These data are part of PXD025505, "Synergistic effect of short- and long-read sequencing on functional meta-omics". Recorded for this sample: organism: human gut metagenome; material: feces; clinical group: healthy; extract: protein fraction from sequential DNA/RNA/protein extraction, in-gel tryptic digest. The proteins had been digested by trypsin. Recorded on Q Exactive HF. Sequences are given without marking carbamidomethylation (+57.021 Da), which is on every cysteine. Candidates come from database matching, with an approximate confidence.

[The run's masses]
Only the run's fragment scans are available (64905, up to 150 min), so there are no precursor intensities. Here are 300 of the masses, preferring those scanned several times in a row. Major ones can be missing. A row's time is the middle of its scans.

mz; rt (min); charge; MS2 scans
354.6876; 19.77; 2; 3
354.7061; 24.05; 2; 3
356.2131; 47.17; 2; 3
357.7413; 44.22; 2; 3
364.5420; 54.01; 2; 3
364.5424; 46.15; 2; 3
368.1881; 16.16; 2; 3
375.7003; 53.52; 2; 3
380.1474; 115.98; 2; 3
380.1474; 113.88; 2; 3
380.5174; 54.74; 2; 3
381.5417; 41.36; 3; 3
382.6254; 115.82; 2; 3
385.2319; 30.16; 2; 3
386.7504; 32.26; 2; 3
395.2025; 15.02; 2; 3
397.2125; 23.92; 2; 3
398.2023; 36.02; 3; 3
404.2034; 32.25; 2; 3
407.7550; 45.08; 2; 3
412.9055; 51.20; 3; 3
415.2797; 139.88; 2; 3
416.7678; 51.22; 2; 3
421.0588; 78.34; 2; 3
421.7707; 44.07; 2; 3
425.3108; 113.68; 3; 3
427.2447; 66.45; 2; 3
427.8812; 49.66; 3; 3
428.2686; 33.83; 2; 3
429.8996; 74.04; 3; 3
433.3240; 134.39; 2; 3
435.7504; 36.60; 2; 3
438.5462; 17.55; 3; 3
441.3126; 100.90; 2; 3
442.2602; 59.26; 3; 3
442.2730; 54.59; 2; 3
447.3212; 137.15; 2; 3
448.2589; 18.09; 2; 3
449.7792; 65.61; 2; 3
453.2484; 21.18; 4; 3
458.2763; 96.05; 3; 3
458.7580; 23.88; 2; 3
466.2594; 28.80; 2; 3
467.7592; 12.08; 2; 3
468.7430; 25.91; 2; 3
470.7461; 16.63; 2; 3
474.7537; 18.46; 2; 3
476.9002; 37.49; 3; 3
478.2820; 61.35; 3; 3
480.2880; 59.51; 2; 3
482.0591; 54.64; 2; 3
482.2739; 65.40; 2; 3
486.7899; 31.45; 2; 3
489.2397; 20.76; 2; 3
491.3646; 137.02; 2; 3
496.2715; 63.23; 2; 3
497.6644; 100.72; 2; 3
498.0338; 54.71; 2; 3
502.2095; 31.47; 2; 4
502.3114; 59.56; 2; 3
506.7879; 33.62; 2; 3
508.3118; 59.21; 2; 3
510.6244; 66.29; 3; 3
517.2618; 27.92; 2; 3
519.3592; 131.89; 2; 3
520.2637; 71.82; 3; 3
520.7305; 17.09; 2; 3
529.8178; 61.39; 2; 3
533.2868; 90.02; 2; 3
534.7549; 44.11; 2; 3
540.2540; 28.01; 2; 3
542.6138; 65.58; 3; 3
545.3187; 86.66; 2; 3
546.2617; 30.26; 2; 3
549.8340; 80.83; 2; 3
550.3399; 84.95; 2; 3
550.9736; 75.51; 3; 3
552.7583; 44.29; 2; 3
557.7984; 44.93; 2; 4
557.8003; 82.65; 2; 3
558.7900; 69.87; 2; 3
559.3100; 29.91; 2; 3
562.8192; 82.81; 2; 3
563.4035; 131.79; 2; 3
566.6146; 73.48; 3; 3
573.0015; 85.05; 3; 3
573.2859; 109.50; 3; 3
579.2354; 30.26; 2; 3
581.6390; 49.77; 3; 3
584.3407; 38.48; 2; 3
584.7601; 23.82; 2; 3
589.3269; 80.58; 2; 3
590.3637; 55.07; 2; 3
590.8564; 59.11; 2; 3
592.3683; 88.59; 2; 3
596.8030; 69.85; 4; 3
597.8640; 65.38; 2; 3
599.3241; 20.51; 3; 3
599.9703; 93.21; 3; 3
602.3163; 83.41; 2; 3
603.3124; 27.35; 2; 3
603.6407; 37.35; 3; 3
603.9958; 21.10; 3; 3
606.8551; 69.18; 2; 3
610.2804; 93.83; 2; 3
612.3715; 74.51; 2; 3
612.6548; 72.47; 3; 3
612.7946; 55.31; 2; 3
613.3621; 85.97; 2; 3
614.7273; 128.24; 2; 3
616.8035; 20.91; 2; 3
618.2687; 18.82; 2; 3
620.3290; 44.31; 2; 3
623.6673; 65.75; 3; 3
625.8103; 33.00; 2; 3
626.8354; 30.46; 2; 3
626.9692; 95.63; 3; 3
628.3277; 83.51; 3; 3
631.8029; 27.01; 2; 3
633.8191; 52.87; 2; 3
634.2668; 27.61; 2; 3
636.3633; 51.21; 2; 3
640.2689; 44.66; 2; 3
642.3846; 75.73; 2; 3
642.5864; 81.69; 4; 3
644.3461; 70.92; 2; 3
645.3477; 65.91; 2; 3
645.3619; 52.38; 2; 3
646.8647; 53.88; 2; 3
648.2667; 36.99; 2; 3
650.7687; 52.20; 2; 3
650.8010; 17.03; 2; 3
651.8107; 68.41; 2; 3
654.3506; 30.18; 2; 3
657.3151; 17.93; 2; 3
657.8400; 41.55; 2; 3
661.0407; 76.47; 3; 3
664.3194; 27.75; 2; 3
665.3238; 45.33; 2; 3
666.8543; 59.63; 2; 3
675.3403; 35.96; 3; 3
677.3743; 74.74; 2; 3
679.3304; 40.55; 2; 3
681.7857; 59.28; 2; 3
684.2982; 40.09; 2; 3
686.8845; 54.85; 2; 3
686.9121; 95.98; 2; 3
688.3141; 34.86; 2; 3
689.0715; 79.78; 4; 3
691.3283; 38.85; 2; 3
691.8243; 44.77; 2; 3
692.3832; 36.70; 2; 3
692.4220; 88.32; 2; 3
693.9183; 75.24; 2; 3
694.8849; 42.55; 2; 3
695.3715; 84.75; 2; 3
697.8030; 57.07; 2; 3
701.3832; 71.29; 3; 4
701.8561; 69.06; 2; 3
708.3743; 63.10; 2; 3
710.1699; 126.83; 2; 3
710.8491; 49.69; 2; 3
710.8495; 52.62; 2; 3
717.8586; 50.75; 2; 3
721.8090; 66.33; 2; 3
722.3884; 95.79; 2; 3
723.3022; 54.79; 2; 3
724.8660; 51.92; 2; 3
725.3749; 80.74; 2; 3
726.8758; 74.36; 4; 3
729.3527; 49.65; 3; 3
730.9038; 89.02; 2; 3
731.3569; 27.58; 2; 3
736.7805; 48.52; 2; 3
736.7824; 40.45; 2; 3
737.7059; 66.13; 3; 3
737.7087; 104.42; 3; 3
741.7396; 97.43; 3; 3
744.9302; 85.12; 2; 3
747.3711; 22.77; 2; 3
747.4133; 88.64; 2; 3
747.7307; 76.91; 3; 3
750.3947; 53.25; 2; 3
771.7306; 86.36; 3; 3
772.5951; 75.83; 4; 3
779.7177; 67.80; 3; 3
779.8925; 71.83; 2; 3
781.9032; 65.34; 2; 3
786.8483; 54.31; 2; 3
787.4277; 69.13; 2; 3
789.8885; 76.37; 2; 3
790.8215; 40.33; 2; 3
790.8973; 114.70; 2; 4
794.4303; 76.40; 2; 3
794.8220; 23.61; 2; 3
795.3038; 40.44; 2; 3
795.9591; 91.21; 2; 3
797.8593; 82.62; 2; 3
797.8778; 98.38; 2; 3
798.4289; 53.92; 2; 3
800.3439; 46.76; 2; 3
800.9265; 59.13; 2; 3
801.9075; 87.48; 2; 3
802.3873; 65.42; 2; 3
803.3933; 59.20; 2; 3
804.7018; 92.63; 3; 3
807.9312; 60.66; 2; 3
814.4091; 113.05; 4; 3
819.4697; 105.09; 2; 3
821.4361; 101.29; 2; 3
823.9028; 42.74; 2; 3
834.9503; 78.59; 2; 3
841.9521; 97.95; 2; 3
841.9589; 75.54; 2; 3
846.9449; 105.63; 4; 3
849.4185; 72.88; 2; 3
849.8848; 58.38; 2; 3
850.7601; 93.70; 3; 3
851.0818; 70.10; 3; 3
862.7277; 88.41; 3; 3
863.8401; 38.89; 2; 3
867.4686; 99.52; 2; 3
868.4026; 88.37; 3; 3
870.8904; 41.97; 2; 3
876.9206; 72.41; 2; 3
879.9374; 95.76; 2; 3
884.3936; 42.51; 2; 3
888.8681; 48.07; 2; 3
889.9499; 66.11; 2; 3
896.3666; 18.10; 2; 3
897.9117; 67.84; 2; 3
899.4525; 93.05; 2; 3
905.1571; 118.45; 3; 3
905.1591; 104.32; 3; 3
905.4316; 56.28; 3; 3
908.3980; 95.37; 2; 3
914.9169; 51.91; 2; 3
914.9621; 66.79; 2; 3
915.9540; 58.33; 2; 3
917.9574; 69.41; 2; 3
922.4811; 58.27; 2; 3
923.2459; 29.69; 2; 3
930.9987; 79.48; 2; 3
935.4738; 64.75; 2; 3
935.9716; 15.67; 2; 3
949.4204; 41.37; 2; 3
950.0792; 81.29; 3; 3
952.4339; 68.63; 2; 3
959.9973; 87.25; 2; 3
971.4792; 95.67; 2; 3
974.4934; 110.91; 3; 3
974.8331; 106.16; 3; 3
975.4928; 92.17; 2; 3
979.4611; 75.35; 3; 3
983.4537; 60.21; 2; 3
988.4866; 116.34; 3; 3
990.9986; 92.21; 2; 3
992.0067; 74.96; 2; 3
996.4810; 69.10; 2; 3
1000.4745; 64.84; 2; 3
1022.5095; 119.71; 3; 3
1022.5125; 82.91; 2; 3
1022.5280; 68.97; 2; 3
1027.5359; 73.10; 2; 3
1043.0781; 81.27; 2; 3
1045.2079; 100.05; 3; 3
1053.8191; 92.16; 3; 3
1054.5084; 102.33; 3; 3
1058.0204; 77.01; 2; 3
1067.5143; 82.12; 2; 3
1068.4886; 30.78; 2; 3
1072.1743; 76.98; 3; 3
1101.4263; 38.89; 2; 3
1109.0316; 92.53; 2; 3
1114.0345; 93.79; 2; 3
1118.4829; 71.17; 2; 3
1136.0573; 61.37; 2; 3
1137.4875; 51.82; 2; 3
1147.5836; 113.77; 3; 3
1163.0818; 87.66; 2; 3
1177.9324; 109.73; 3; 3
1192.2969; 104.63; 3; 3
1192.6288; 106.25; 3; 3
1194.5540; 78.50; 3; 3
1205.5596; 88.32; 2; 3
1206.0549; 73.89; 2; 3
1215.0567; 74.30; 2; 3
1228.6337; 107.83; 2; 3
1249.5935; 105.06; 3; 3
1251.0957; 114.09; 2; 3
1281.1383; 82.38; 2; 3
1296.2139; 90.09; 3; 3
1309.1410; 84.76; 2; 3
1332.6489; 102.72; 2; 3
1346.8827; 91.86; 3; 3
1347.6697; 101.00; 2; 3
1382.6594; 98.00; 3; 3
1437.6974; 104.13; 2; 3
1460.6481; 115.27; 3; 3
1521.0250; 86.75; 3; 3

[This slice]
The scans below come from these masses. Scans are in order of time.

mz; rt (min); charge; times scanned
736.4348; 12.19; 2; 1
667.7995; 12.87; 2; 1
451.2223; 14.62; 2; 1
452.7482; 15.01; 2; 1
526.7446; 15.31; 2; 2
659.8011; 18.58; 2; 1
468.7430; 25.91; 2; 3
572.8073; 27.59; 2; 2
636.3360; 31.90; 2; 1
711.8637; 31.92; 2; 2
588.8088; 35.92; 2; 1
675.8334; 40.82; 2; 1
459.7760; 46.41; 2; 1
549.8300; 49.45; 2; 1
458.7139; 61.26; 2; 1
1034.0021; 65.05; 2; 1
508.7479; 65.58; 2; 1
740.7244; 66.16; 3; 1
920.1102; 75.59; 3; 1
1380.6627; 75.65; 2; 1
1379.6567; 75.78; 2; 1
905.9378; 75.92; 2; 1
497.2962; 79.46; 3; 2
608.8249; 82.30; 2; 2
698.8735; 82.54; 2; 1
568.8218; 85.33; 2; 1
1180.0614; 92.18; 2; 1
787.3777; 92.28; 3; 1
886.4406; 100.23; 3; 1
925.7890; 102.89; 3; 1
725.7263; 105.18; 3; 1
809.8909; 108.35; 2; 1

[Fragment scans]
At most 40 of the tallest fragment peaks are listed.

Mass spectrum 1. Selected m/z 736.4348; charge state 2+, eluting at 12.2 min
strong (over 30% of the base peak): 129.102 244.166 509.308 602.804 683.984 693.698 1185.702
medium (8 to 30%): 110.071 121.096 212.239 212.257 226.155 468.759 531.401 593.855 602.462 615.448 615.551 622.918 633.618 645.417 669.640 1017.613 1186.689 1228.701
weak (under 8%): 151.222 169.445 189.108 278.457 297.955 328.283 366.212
Peak annotations: no ion series assigned
Top hit: unknown

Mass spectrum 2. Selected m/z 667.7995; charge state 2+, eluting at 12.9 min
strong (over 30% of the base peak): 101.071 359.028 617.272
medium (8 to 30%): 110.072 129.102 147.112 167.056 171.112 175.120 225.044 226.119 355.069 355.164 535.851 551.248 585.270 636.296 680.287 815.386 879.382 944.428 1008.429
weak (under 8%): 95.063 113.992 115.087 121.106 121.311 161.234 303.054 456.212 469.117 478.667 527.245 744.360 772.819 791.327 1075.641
Peak annotations:
147.11  y1
551.25  y4
680.29  y5
879.38  y7
1008.43  y8
617.27  y10²⁺
456.21  b4
527.25  b5
129.10  y1-H2O
791.33  y6-NH3
815.39  y7-CH4SO
944.43  y8-CH4SO
585.27  y10-CH4SO²⁺
171.11  a2
101.07  immonium Q
Top hit: TPQEAQEEM(+15.99)QK, 99%

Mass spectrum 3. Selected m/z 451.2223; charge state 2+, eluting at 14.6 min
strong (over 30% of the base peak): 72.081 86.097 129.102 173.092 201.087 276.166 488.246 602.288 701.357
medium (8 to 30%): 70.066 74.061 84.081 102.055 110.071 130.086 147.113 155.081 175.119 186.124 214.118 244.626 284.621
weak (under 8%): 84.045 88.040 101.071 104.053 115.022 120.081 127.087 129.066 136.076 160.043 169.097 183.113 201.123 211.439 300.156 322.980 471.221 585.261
Peak annotations:
175.12  y1
276.17  y2
488.25  y4
244.63  y4²⁺
602.29  y5
701.36  y6
201.09  b2
300.16  b3
471.22  y4-NH3
585.26  y5-NH3
173.09  a2
186.12  int(VN-CO)
214.12  int(VN)
70.07  immonium P
72.08  immonium V
74.06  immonium T
84.05  immonium E-H2O
88.04  immonium D
102.06  immonium E
Top hit: AEVNPDTR, 99%

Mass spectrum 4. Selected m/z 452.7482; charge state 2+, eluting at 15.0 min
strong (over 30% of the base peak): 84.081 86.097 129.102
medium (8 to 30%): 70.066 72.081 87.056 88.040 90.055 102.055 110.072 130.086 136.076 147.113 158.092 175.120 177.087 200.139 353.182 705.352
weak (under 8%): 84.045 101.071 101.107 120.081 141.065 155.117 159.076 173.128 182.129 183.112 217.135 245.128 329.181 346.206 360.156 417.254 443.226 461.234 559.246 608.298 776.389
Peak annotations:
147.11  y1
346.21  y3
461.23  y4
608.30  y5
705.35  y6
353.18  y6²⁺
776.39  y7
200.14  b2
129.10  y1-H2O
130.09  y1-NH3
329.18  y3-NH3
443.23  y4-H2O
182.13  b2-H2O
183.11  b2-NH3
101.11  a1
360.16  int(PFD)
559.25  int(PFDQA)
70.07  immonium P
84.05  immonium Q-NH3
84.08  immonium K-NH3
88.04  immonium D
101.07  immonium Q
120.08  immonium F
Top hit: KAPFDQAK, 99%

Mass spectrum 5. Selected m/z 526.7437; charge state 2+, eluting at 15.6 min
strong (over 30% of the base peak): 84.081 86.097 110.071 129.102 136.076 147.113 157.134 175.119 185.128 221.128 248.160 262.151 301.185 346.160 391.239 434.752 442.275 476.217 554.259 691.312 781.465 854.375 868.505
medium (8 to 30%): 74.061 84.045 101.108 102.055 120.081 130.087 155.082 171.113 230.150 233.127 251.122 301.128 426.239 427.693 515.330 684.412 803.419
Peak annotations:
175.12  y1
262.15  y2
554.26  y4
691.31  y5
346.16  y5²⁺
854.38  y6
427.69  y6²⁺
476.22  y7²⁺
74.06  a1
171.11  a2
84.05  immonium E-H2O
102.06  immonium E
110.07  immonium H
136.08  immonium Y
Top hit: TPYHYESR, 99%

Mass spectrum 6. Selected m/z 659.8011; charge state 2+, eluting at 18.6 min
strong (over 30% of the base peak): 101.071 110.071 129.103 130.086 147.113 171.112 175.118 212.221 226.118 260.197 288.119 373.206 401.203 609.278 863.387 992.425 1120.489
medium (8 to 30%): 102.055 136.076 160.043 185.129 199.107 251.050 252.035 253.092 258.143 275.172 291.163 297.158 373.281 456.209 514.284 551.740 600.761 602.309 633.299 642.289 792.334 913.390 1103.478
Compared with scan 2, this peptide measures about 16.00 Da lighter. The peaks in common include that scan's b4 and y1. Shifted by that mass, divided by the ion's charge: scan 2's y7 to 863.39, y8 to 992.43, y10²⁺ to 609.28.
Peak annotations:
147.11  y1
275.17  y2
863.39  y7
992.43  y8
1120.49  y9
609.28  y10²⁺
199.11  b2
456.21  b4
913.39  b8
129.10  y1-H2O
130.09  y1-NH3
258.14  y2-NH3
1103.48  y9-NH3
551.74  y9-H2O²⁺
600.76  y10-NH3²⁺
171.11  a2
226.12  int(PQ)
101.07  immonium Q
102.06  immonium E
Top hit: TPQEAQEEMQK, 99%

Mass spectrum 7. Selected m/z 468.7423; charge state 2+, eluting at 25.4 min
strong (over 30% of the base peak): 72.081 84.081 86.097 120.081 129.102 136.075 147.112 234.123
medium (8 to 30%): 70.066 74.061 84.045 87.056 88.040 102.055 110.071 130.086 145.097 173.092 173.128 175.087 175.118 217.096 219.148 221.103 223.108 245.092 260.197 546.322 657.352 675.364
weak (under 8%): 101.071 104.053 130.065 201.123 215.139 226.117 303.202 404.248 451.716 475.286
Peak annotations:
147.11  y1
303.20  y3
404.25  y4
475.29  y5
546.32  y6
675.36  y7
129.10  y1-H2O
130.09  y1-NH3
657.35  y7-H2O
245.09  b2-NH3
87.06  a1
234.12  a2
72.08  immonium V
74.06  immonium T
84.05  immonium E-H2O
84.08  immonium K-NH3
102.06  immonium E
120.08  immonium F
Top hit: NFEAATGVK, 99%

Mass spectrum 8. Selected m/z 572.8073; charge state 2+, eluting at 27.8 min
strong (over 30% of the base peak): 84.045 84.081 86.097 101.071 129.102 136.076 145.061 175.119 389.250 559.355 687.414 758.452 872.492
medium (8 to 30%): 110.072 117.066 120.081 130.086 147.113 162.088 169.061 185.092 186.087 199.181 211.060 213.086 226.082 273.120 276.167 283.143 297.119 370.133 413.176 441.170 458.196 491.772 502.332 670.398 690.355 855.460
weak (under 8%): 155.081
Peak annotations:
175.12  y1
276.17  y2
389.25  y3
502.33  y4
559.36  y5
687.41  y6
758.45  y7
872.49  y8
145.06  b2
273.12  b3
458.20  b5
855.46  y8-NH3
491.77  y9-H2O²⁺
370.13  b4-NH3
441.17  b5-NH3
117.07  a2
186.09  int(GQ)
84.05  immonium Q-NH3
86.10  immonium L/I
101.07  immonium Q
Top hit: SGQNAQGILTR, 99%

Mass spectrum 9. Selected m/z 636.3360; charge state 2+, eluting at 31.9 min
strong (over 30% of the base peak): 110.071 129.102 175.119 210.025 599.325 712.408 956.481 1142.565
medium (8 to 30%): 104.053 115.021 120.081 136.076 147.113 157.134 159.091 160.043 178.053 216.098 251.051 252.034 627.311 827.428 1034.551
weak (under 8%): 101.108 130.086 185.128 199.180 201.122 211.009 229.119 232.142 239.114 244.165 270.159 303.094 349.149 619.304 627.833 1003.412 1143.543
Peak annotations:
175.12  y1
599.33  y5
712.41  y6
827.43  y7
956.48  y8
1142.57  y9
101.11  a1
627.31  precursor-NH3²⁺
159.09  immonium W
Top hit: KWEDLPQQAR selected as M+1, 99%

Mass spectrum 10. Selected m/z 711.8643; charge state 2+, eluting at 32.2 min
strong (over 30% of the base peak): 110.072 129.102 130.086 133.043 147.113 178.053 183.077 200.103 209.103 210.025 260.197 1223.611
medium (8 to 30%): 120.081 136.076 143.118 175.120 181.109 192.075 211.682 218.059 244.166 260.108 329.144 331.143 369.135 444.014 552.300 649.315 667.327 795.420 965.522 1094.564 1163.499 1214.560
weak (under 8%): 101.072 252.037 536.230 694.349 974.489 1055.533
Peak annotations:
147.11  y1
260.20  y2
552.30  y4
667.33  y5
795.42  y6
965.52  y8
1094.56  y9
1223.61  y10
200.10  b2
329.14  b3
1163.50  b10
129.10  y1-H2O
130.09  y1-NH3
649.32  y5-H2O
183.08  b2-NH3
536.23  int(KDYE)
101.07  immonium Q
136.08  immonium Y
Top hit: AQEEGIKDYEIK, 90%

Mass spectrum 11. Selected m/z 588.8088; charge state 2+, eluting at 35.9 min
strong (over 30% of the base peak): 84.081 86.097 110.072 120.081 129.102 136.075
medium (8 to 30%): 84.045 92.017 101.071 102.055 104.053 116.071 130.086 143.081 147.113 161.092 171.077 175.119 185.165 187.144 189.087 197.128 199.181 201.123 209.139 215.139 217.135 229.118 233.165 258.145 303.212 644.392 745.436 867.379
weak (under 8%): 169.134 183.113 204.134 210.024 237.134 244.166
Peak annotations:
147.11  y1
644.39  y6
745.44  y7
189.09  b2
129.10  y1-H2O
130.09  y1-NH3
258.15  y2-H2O
171.08  b2-H2O
161.09  a2
84.05  immonium E-H2O
84.08  immonium K-NH3
86.10  immonium L/I
101.07  immonium Q
102.06  immonium E
Top hit: STDQTAALLEK, 90%

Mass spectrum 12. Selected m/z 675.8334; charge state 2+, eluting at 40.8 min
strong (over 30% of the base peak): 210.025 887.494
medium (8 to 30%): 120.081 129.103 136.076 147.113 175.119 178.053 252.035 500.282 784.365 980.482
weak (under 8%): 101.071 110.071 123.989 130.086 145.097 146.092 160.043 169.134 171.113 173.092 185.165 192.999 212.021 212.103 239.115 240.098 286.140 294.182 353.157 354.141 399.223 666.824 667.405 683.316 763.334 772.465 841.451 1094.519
Peak annotations:
175.12  y1
500.28  y4
841.45  y7
173.09  b2
145.10  a2
666.82  precursor-H2O²⁺
136.08  immonium Y
Top hit: TASSYNNIPLDR, 90%

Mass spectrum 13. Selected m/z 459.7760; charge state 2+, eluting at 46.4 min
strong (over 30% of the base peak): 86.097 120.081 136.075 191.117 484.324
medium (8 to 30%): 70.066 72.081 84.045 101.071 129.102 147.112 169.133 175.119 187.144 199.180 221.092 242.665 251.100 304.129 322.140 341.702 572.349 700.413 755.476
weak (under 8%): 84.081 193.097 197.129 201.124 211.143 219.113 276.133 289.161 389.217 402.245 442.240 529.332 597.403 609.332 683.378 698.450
Peak annotations:
175.12  y1
484.32  y4
242.67  y4²⁺
597.40  y5
698.45  y6
755.48  y7
221.09  b2
322.14  b3
304.13  b3-H2O
193.10  a2
211.14  int(LP)
70.07  immonium P
72.08  immonium V
86.10  immonium L/I
136.08  immonium Y
Top hit: YGTLPIVR, 98%

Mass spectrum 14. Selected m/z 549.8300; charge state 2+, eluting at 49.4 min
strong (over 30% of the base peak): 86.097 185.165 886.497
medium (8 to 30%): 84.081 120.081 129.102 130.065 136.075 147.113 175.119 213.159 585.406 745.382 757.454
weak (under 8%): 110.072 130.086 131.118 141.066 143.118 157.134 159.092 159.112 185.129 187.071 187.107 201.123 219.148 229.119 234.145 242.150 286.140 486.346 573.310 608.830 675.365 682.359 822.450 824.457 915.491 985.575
Peak annotations:
175.12  y1
585.41  y5
757.45  y7
886.50  y8
985.58  y9
213.16  b2
185.17  a2
187.07  int(EG)
201.12  int(VE-CO)
229.12  int(VE)
286.14  int(VEG)
86.10  immonium L/I
Top hit: IVEGDVVVIR, 99%

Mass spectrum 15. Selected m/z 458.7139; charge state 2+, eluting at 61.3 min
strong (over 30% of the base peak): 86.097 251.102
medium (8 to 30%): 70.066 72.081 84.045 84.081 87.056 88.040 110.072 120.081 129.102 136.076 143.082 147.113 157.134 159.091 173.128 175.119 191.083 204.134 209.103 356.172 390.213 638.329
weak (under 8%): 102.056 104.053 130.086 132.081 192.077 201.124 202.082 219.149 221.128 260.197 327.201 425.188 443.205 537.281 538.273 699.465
Peak annotations:
147.11  y1
204.13  y2
390.21  y3
537.28  y4
638.33  y5
129.10  y1-H2O
130.09  y1-NH3
88.04  a1
251.10  a2
84.08  immonium K-NH3
120.08  immonium F
136.08  immonium Y
159.09  immonium W
Top hit: DYTFWGK, 99%

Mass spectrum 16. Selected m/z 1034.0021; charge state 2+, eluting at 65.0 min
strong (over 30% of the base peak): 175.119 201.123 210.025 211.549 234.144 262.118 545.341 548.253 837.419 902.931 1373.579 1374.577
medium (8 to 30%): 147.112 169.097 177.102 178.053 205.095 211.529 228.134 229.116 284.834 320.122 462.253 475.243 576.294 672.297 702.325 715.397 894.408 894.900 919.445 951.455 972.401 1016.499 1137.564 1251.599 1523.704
Peak annotations:
147.11  y1
234.14  y2
462.25  y4
837.42  y7
951.46  y8
1523.70  y13
902.93  y16²⁺
262.12  b2
Top hit: FNPALEEEGKNPFMLDSK selected as M+1, 90%

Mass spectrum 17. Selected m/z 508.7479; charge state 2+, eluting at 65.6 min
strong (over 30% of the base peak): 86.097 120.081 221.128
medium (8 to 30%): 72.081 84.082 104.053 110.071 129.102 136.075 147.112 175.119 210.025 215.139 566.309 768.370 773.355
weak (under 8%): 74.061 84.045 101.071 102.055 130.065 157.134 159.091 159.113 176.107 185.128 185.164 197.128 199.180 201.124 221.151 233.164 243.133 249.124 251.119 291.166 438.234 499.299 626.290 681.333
Peak annotations:
175.12  y1
566.31  y4
681.33  y5
768.37  y6
249.12  b2
74.06  a1
221.13  a2
86.10  immonium L/I
104.05  immonium M
120.08  immonium F
Top hit: TFSDMFIR, 95%

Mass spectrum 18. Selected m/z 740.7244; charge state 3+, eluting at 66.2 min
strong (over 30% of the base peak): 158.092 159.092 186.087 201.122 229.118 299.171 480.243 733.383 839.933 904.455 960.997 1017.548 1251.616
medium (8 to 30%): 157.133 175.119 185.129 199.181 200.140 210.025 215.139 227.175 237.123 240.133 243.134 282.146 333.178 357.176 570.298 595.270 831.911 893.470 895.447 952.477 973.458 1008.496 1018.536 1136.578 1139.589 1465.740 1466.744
Peak annotations: no ion series assigned
Top hit: unidentified

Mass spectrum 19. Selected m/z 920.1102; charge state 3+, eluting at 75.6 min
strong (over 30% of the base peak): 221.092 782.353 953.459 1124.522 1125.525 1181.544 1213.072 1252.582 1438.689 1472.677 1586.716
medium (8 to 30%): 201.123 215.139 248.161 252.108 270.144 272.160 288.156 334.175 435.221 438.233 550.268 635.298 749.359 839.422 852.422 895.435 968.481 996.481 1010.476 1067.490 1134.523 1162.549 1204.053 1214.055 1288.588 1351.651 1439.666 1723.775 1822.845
Peak annotations:
248.16  y2
782.35  y6
895.44  y7
996.48  y8
1125.53  y9
1288.59  y10
1472.68  y12
1586.72  y13
1723.78  y14
1822.85  y15
1162.55  y20²⁺
1213.07  y21²⁺
221.09  b2
334.18  b3
435.22  b4
1204.05  y21-H2O²⁺
215.14  int(IT)
252.11  int(HN)
272.16  int(GIT)
Top hit: YGITGTTEIVHNPSYETLFEEETK, 99%

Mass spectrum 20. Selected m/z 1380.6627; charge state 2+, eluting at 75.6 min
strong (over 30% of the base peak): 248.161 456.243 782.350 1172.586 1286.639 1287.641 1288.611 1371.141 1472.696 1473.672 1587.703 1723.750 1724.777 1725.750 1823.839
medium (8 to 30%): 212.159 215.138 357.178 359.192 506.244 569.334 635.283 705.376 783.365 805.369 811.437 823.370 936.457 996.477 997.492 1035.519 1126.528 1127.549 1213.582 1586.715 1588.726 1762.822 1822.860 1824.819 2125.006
Peak annotations:
248.16  y2
506.24  y4
635.28  y5
782.35  y6
996.48  y8
1288.61  y10
1472.70  y12
1586.72  y13
1723.75  y14
1822.86  y15
823.37  b8
936.46  b9
1035.52  b10
1172.59  b11
1286.64  b12
1762.82  b16
359.19  y3-H2O
805.37  b8-H2O
1371.14  precursor-NH3²⁺
215.14  int(IT)
1287.64  b12 M+1
Top hit: YGITGTTEIVHNPSYETLFEEETK selected as M+2, 90%

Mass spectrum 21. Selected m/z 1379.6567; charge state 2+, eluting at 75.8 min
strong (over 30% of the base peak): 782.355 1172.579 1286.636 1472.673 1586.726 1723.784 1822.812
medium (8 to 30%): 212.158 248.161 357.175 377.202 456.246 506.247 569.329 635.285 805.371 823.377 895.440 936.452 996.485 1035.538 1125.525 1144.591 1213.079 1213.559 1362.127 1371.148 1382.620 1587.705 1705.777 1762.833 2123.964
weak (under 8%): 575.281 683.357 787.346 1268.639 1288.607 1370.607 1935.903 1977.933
The same neutral mass as scan 19, at another charge and at about the same time. The peaks in common include scan 19's y7, y8, y9, y10, y12, y13, y14 and y21²⁺.
Peak annotations:
248.16  y2
377.20  y3
506.25  y4
635.29  y5
782.36  y6
895.44  y7
996.49  y8
1125.53  y9
1288.61  y10
1472.67  y12
1586.73  y13
1723.78  y14
1935.90  y16
1213.08  y21²⁺
823.38  b8
936.45  b9
1035.54  b10
1172.58  b11
1286.64  b12
1762.83  b16
1705.78  y14-H2O
575.28  b6-H2O
805.37  b8-H2O
1268.64  b12-H2O
683.36  b13-H2O²⁺
1144.59  a11
1371.15  precursor-NH3²⁺
Top hit: YGITGTTEIVHNPSYETLFEEETK, 99%

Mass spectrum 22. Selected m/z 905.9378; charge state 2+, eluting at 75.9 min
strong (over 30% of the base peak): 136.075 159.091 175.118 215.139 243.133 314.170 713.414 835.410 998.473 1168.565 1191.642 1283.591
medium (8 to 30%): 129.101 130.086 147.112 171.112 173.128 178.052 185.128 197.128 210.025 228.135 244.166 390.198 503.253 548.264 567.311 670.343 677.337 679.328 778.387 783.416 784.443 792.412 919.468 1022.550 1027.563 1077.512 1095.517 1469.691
Peak annotations:
147.11  y1
677.34  y6
778.39  y7
835.41  y8
998.47  y9
1168.57  y11
1283.59  y12
1469.69  y13
243.13  b2
129.10  y1-H2O
130.09  y1-NH3
215.14  a2
171.11  int(GL)
136.08  immonium Y
159.09  immonium W
Top hit: EIVWDGLYGTNESLSK, 90%

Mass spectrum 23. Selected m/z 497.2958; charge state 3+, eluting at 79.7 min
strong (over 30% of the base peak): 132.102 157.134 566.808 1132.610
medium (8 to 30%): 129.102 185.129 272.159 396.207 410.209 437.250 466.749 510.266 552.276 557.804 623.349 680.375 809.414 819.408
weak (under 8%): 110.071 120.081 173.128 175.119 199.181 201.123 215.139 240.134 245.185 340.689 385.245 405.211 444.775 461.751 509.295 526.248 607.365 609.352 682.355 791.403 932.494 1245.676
Peak annotations:
132.10  y1
245.19  y2
201.12  b2
607.37  b5
444.78  b8²⁺
509.30  b9²⁺
1132.61  b10
566.81  b10²⁺
623.35  b11²⁺
557.80  b10-H2O²⁺
173.13  a2
157.13  int(AL-CO)
185.13  int(AL)
526.25  int(PALED)
110.07  immonium H
Top hit: LSLHRPALEDLLL, 99%

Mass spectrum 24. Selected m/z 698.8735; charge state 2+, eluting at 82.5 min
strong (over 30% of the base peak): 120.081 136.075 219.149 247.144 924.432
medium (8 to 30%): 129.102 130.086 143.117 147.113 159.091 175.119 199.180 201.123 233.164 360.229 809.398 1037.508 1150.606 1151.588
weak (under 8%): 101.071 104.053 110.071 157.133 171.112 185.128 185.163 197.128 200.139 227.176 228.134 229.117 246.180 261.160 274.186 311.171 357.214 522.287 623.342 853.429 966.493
Peak annotations:
147.11  y1
246.18  y2
522.29  y4
623.34  y5
809.40  y7
924.43  y8
1037.51  y9
1150.61  y10
247.14  b2
360.23  b3
129.10  y1-H2O
130.09  y1-NH3
357.21  y3-H2O
219.15  a2
199.18  int(LL-CO)
201.12  int(LD-CO)
227.18  int(LL)
229.12  int(LD)
120.08  immonium F
Top hit: FVLLDGETFEVK, 99%

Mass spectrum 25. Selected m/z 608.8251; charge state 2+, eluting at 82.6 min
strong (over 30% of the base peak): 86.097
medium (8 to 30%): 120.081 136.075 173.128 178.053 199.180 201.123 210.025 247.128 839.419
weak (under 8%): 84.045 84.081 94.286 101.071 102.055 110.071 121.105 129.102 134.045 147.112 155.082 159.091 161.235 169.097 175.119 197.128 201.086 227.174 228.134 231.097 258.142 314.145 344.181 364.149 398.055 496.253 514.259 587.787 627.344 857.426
Peak annotations:
134.05  y1
247.13  y2
201.12  b2
258.14  b3
514.26  b6
627.34  b7
857.43  b9
496.25  b6-H2O
839.42  b9-H2O
173.13  a2
199.18  int(II-CO)
227.17  int(II)
228.13  int(VGA)
231.10  int(TE)
314.15  int(GAGQ)
344.18  int(ITE)
84.05  immonium E-H2O
86.10  immonium L/I
101.07  immonium Q
102.06  immonium E
Top hit: TVGAGQITEIID, 50% / TVGAGQITELLD, 50%
Leucine and isoleucine cannot be told apart here.

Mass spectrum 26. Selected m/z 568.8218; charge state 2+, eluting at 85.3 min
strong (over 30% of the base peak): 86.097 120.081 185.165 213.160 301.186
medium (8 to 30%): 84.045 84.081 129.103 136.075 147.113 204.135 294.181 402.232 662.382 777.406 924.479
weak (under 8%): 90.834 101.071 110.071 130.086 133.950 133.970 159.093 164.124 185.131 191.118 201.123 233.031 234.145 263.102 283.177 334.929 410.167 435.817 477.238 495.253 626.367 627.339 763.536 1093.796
Peak annotations:
147.11  y1
204.14  y2
301.19  y3
402.23  y4
662.38  y6
777.41  y7
924.48  y8
213.16  b2
129.10  y1-H2O
130.09  y1-NH3
283.18  y3-H2O
185.17  a2
263.10  int(FD)
410.17  int(FDF)
84.08  immonium K-NH3
86.10  immonium L/I
120.08  immonium F
Top hit: LVFDFLTPGK, 99%

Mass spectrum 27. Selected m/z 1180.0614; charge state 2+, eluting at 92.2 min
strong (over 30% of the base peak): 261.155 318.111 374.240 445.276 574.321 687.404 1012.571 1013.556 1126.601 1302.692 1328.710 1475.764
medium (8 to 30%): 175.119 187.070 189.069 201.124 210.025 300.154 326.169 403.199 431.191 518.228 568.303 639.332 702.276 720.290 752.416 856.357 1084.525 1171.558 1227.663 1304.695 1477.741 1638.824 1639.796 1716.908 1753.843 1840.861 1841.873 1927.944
Peak annotations:
261.16  y3
374.24  y4
445.28  y5
574.32  y6
687.40  y7
1012.57  y10
1126.60  y11
1227.66  y12
1328.71  y13
1475.76  y14
1638.82  y15
1753.84  y16
1840.86  y17
1927.94  y18
189.07  b2
318.11  b3
431.19  b4
518.23  b5
720.29  b7
702.28  b7-H2O
403.20  a4
187.07  int(GE)
201.12  int(LS)
300.15  int(GEL)
326.17  int(PEV)
639.33  int(PEVLEA)
1841.87  y17 M+1
Top hit: MGELSSDYFTTNPEVLEAIGGK selected as M+1, 99%

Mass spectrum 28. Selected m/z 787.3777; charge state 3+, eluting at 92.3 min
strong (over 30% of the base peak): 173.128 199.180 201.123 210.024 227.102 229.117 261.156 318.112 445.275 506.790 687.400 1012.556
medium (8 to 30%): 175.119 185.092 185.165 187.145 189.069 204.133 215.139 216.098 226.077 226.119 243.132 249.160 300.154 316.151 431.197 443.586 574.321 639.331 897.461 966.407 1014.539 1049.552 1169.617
Peak annotations:
204.13  y2
261.16  y3
445.28  y5
574.32  y6
687.40  y7
1012.56  y10
506.79  y10²⁺
189.07  b2
318.11  b3
431.20  b4
300.15  int(GEL)
639.33  int(PEVLEA)
Top hit: MGELSSDYFTTNPEVLEAIGGK selected as M+2, 75% / MGELSSDYFTTN(+0.98)PEVLEAIGGK selected as M+1, 10%
The 1 Da shift has two readings: isotope or deamidation.

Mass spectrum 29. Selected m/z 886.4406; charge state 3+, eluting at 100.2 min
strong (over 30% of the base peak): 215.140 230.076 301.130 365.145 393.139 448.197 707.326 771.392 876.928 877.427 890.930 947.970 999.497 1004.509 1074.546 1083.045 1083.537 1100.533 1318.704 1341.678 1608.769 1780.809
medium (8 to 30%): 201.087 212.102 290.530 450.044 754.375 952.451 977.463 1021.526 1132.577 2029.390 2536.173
Peak annotations:
707.33  y6
890.93  y16²⁺
1083.05  y20²⁺
1132.58  y21²⁺
230.08  b3
393.14  b4
1608.77  b16
365.15  a4
1083.54  y20²⁺ M+1
Top hit: DGGYVGTLITADSTKEDIINMMVGR selected as M+1, 90%

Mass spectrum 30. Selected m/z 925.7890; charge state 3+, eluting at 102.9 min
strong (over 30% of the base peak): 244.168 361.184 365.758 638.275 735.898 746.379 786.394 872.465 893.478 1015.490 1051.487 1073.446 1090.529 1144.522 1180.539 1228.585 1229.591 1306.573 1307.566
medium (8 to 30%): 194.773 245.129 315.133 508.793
Peak annotations: no ion series assigned
Top hit: unidentified

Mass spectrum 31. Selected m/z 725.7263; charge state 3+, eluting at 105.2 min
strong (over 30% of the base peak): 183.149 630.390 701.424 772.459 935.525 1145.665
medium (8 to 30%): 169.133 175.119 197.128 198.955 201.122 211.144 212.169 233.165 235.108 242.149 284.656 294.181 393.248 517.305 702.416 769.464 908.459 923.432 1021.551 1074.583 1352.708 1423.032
Peak annotations:
175.12  y1
517.31  y4
630.39  y5
701.42  y6
772.46  y7
935.53  y8
1145.67  y10
769.46  y14²⁺
169.13  int(PV-CO)
183.15  int(PI-CO)
197.13  int(PV)
211.14  int(PI)
235.11  int(YA)
242.15  int(LQ)
294.18  int(PPV)
393.25  int(PPVV)
Top hit: GSMFNTPPVVPIYAALQTLR, 90%

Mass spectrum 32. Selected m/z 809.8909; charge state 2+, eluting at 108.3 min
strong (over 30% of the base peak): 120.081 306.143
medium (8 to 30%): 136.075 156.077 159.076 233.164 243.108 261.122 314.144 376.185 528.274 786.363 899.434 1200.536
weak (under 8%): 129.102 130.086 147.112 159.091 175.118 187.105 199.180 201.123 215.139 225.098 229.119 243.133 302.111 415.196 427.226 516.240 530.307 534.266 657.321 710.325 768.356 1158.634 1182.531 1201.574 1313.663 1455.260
Peak annotations:
156.08  y1
243.11  y2
314.14  y3
427.23  y4
528.27  y5
657.32  y6
786.36  y7
899.43  y8
1200.54  y10
1313.66  y11
159.08  b2
306.14  b3
534.27  b5
225.10  y2-H2O
768.36  y7-H2O
1182.53  y10-H2O
516.24  b5-H2O
201.12  int(ID-CO)
215.14  int(TI)
229.12  int(ID)
243.13  int(IE)
302.11  int(DW)
376.19  int(FID)
415.20  int(IDW)
120.08  immonium F
159.09  immonium W
Top hit: SAFIDWIEETIASH, 99%

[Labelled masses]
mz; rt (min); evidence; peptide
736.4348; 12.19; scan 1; no label
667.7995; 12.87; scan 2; TPQEAQEEM(+15.99)QK
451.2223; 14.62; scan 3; AEVNPDTR
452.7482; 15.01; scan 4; KAPFDQAK
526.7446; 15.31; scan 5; TPYHYESR
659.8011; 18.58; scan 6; TPQEAQEEMQK
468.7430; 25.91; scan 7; NFEAATGVK
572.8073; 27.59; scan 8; SGQNAQGILTR
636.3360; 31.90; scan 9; KWEDLPQQAR selected as M+1
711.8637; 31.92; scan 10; AQEEGIKDYEIK
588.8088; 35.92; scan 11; STDQTAALLEK
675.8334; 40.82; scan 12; TASSYNNIPLDR
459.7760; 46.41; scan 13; YGTLPIVR
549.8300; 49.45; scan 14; IVEGDVVVIR
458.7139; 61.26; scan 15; DYTFWGK
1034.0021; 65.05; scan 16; FNPALEEEGKNPFMLDSK selected as M+1
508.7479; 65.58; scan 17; TFSDMFIR
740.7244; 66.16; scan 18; no label
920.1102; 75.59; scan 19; YGITGTTEIVHNPSYETLFEEETK
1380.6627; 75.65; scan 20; YGITGTTEIVHNPSYETLFEEETK selected as M+2
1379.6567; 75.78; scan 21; YGITGTTEIVHNPSYETLFEEETK
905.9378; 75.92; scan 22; EIVWDGLYGTNESLSK
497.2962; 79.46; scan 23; LSLHRPALEDLLL
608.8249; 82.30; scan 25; TVGAGQITEIID (I or L uncertain)
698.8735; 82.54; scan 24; FVLLDGETFEVK
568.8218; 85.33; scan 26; LVFDFLTPGK
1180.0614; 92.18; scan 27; MGELSSDYFTTNPEVLEAIGGK selected as M+1
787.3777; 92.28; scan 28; MGELSSDYFTTNPEVLEAIGGK selected as M+2 (uncertain)
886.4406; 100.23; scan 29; DGGYVGTLITADSTKEDIINMMVGR selected as M+1
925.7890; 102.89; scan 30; no label
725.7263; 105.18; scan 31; GSMFNTPPVVPIYAALQTLR
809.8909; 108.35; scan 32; SAFIDWIEETIASH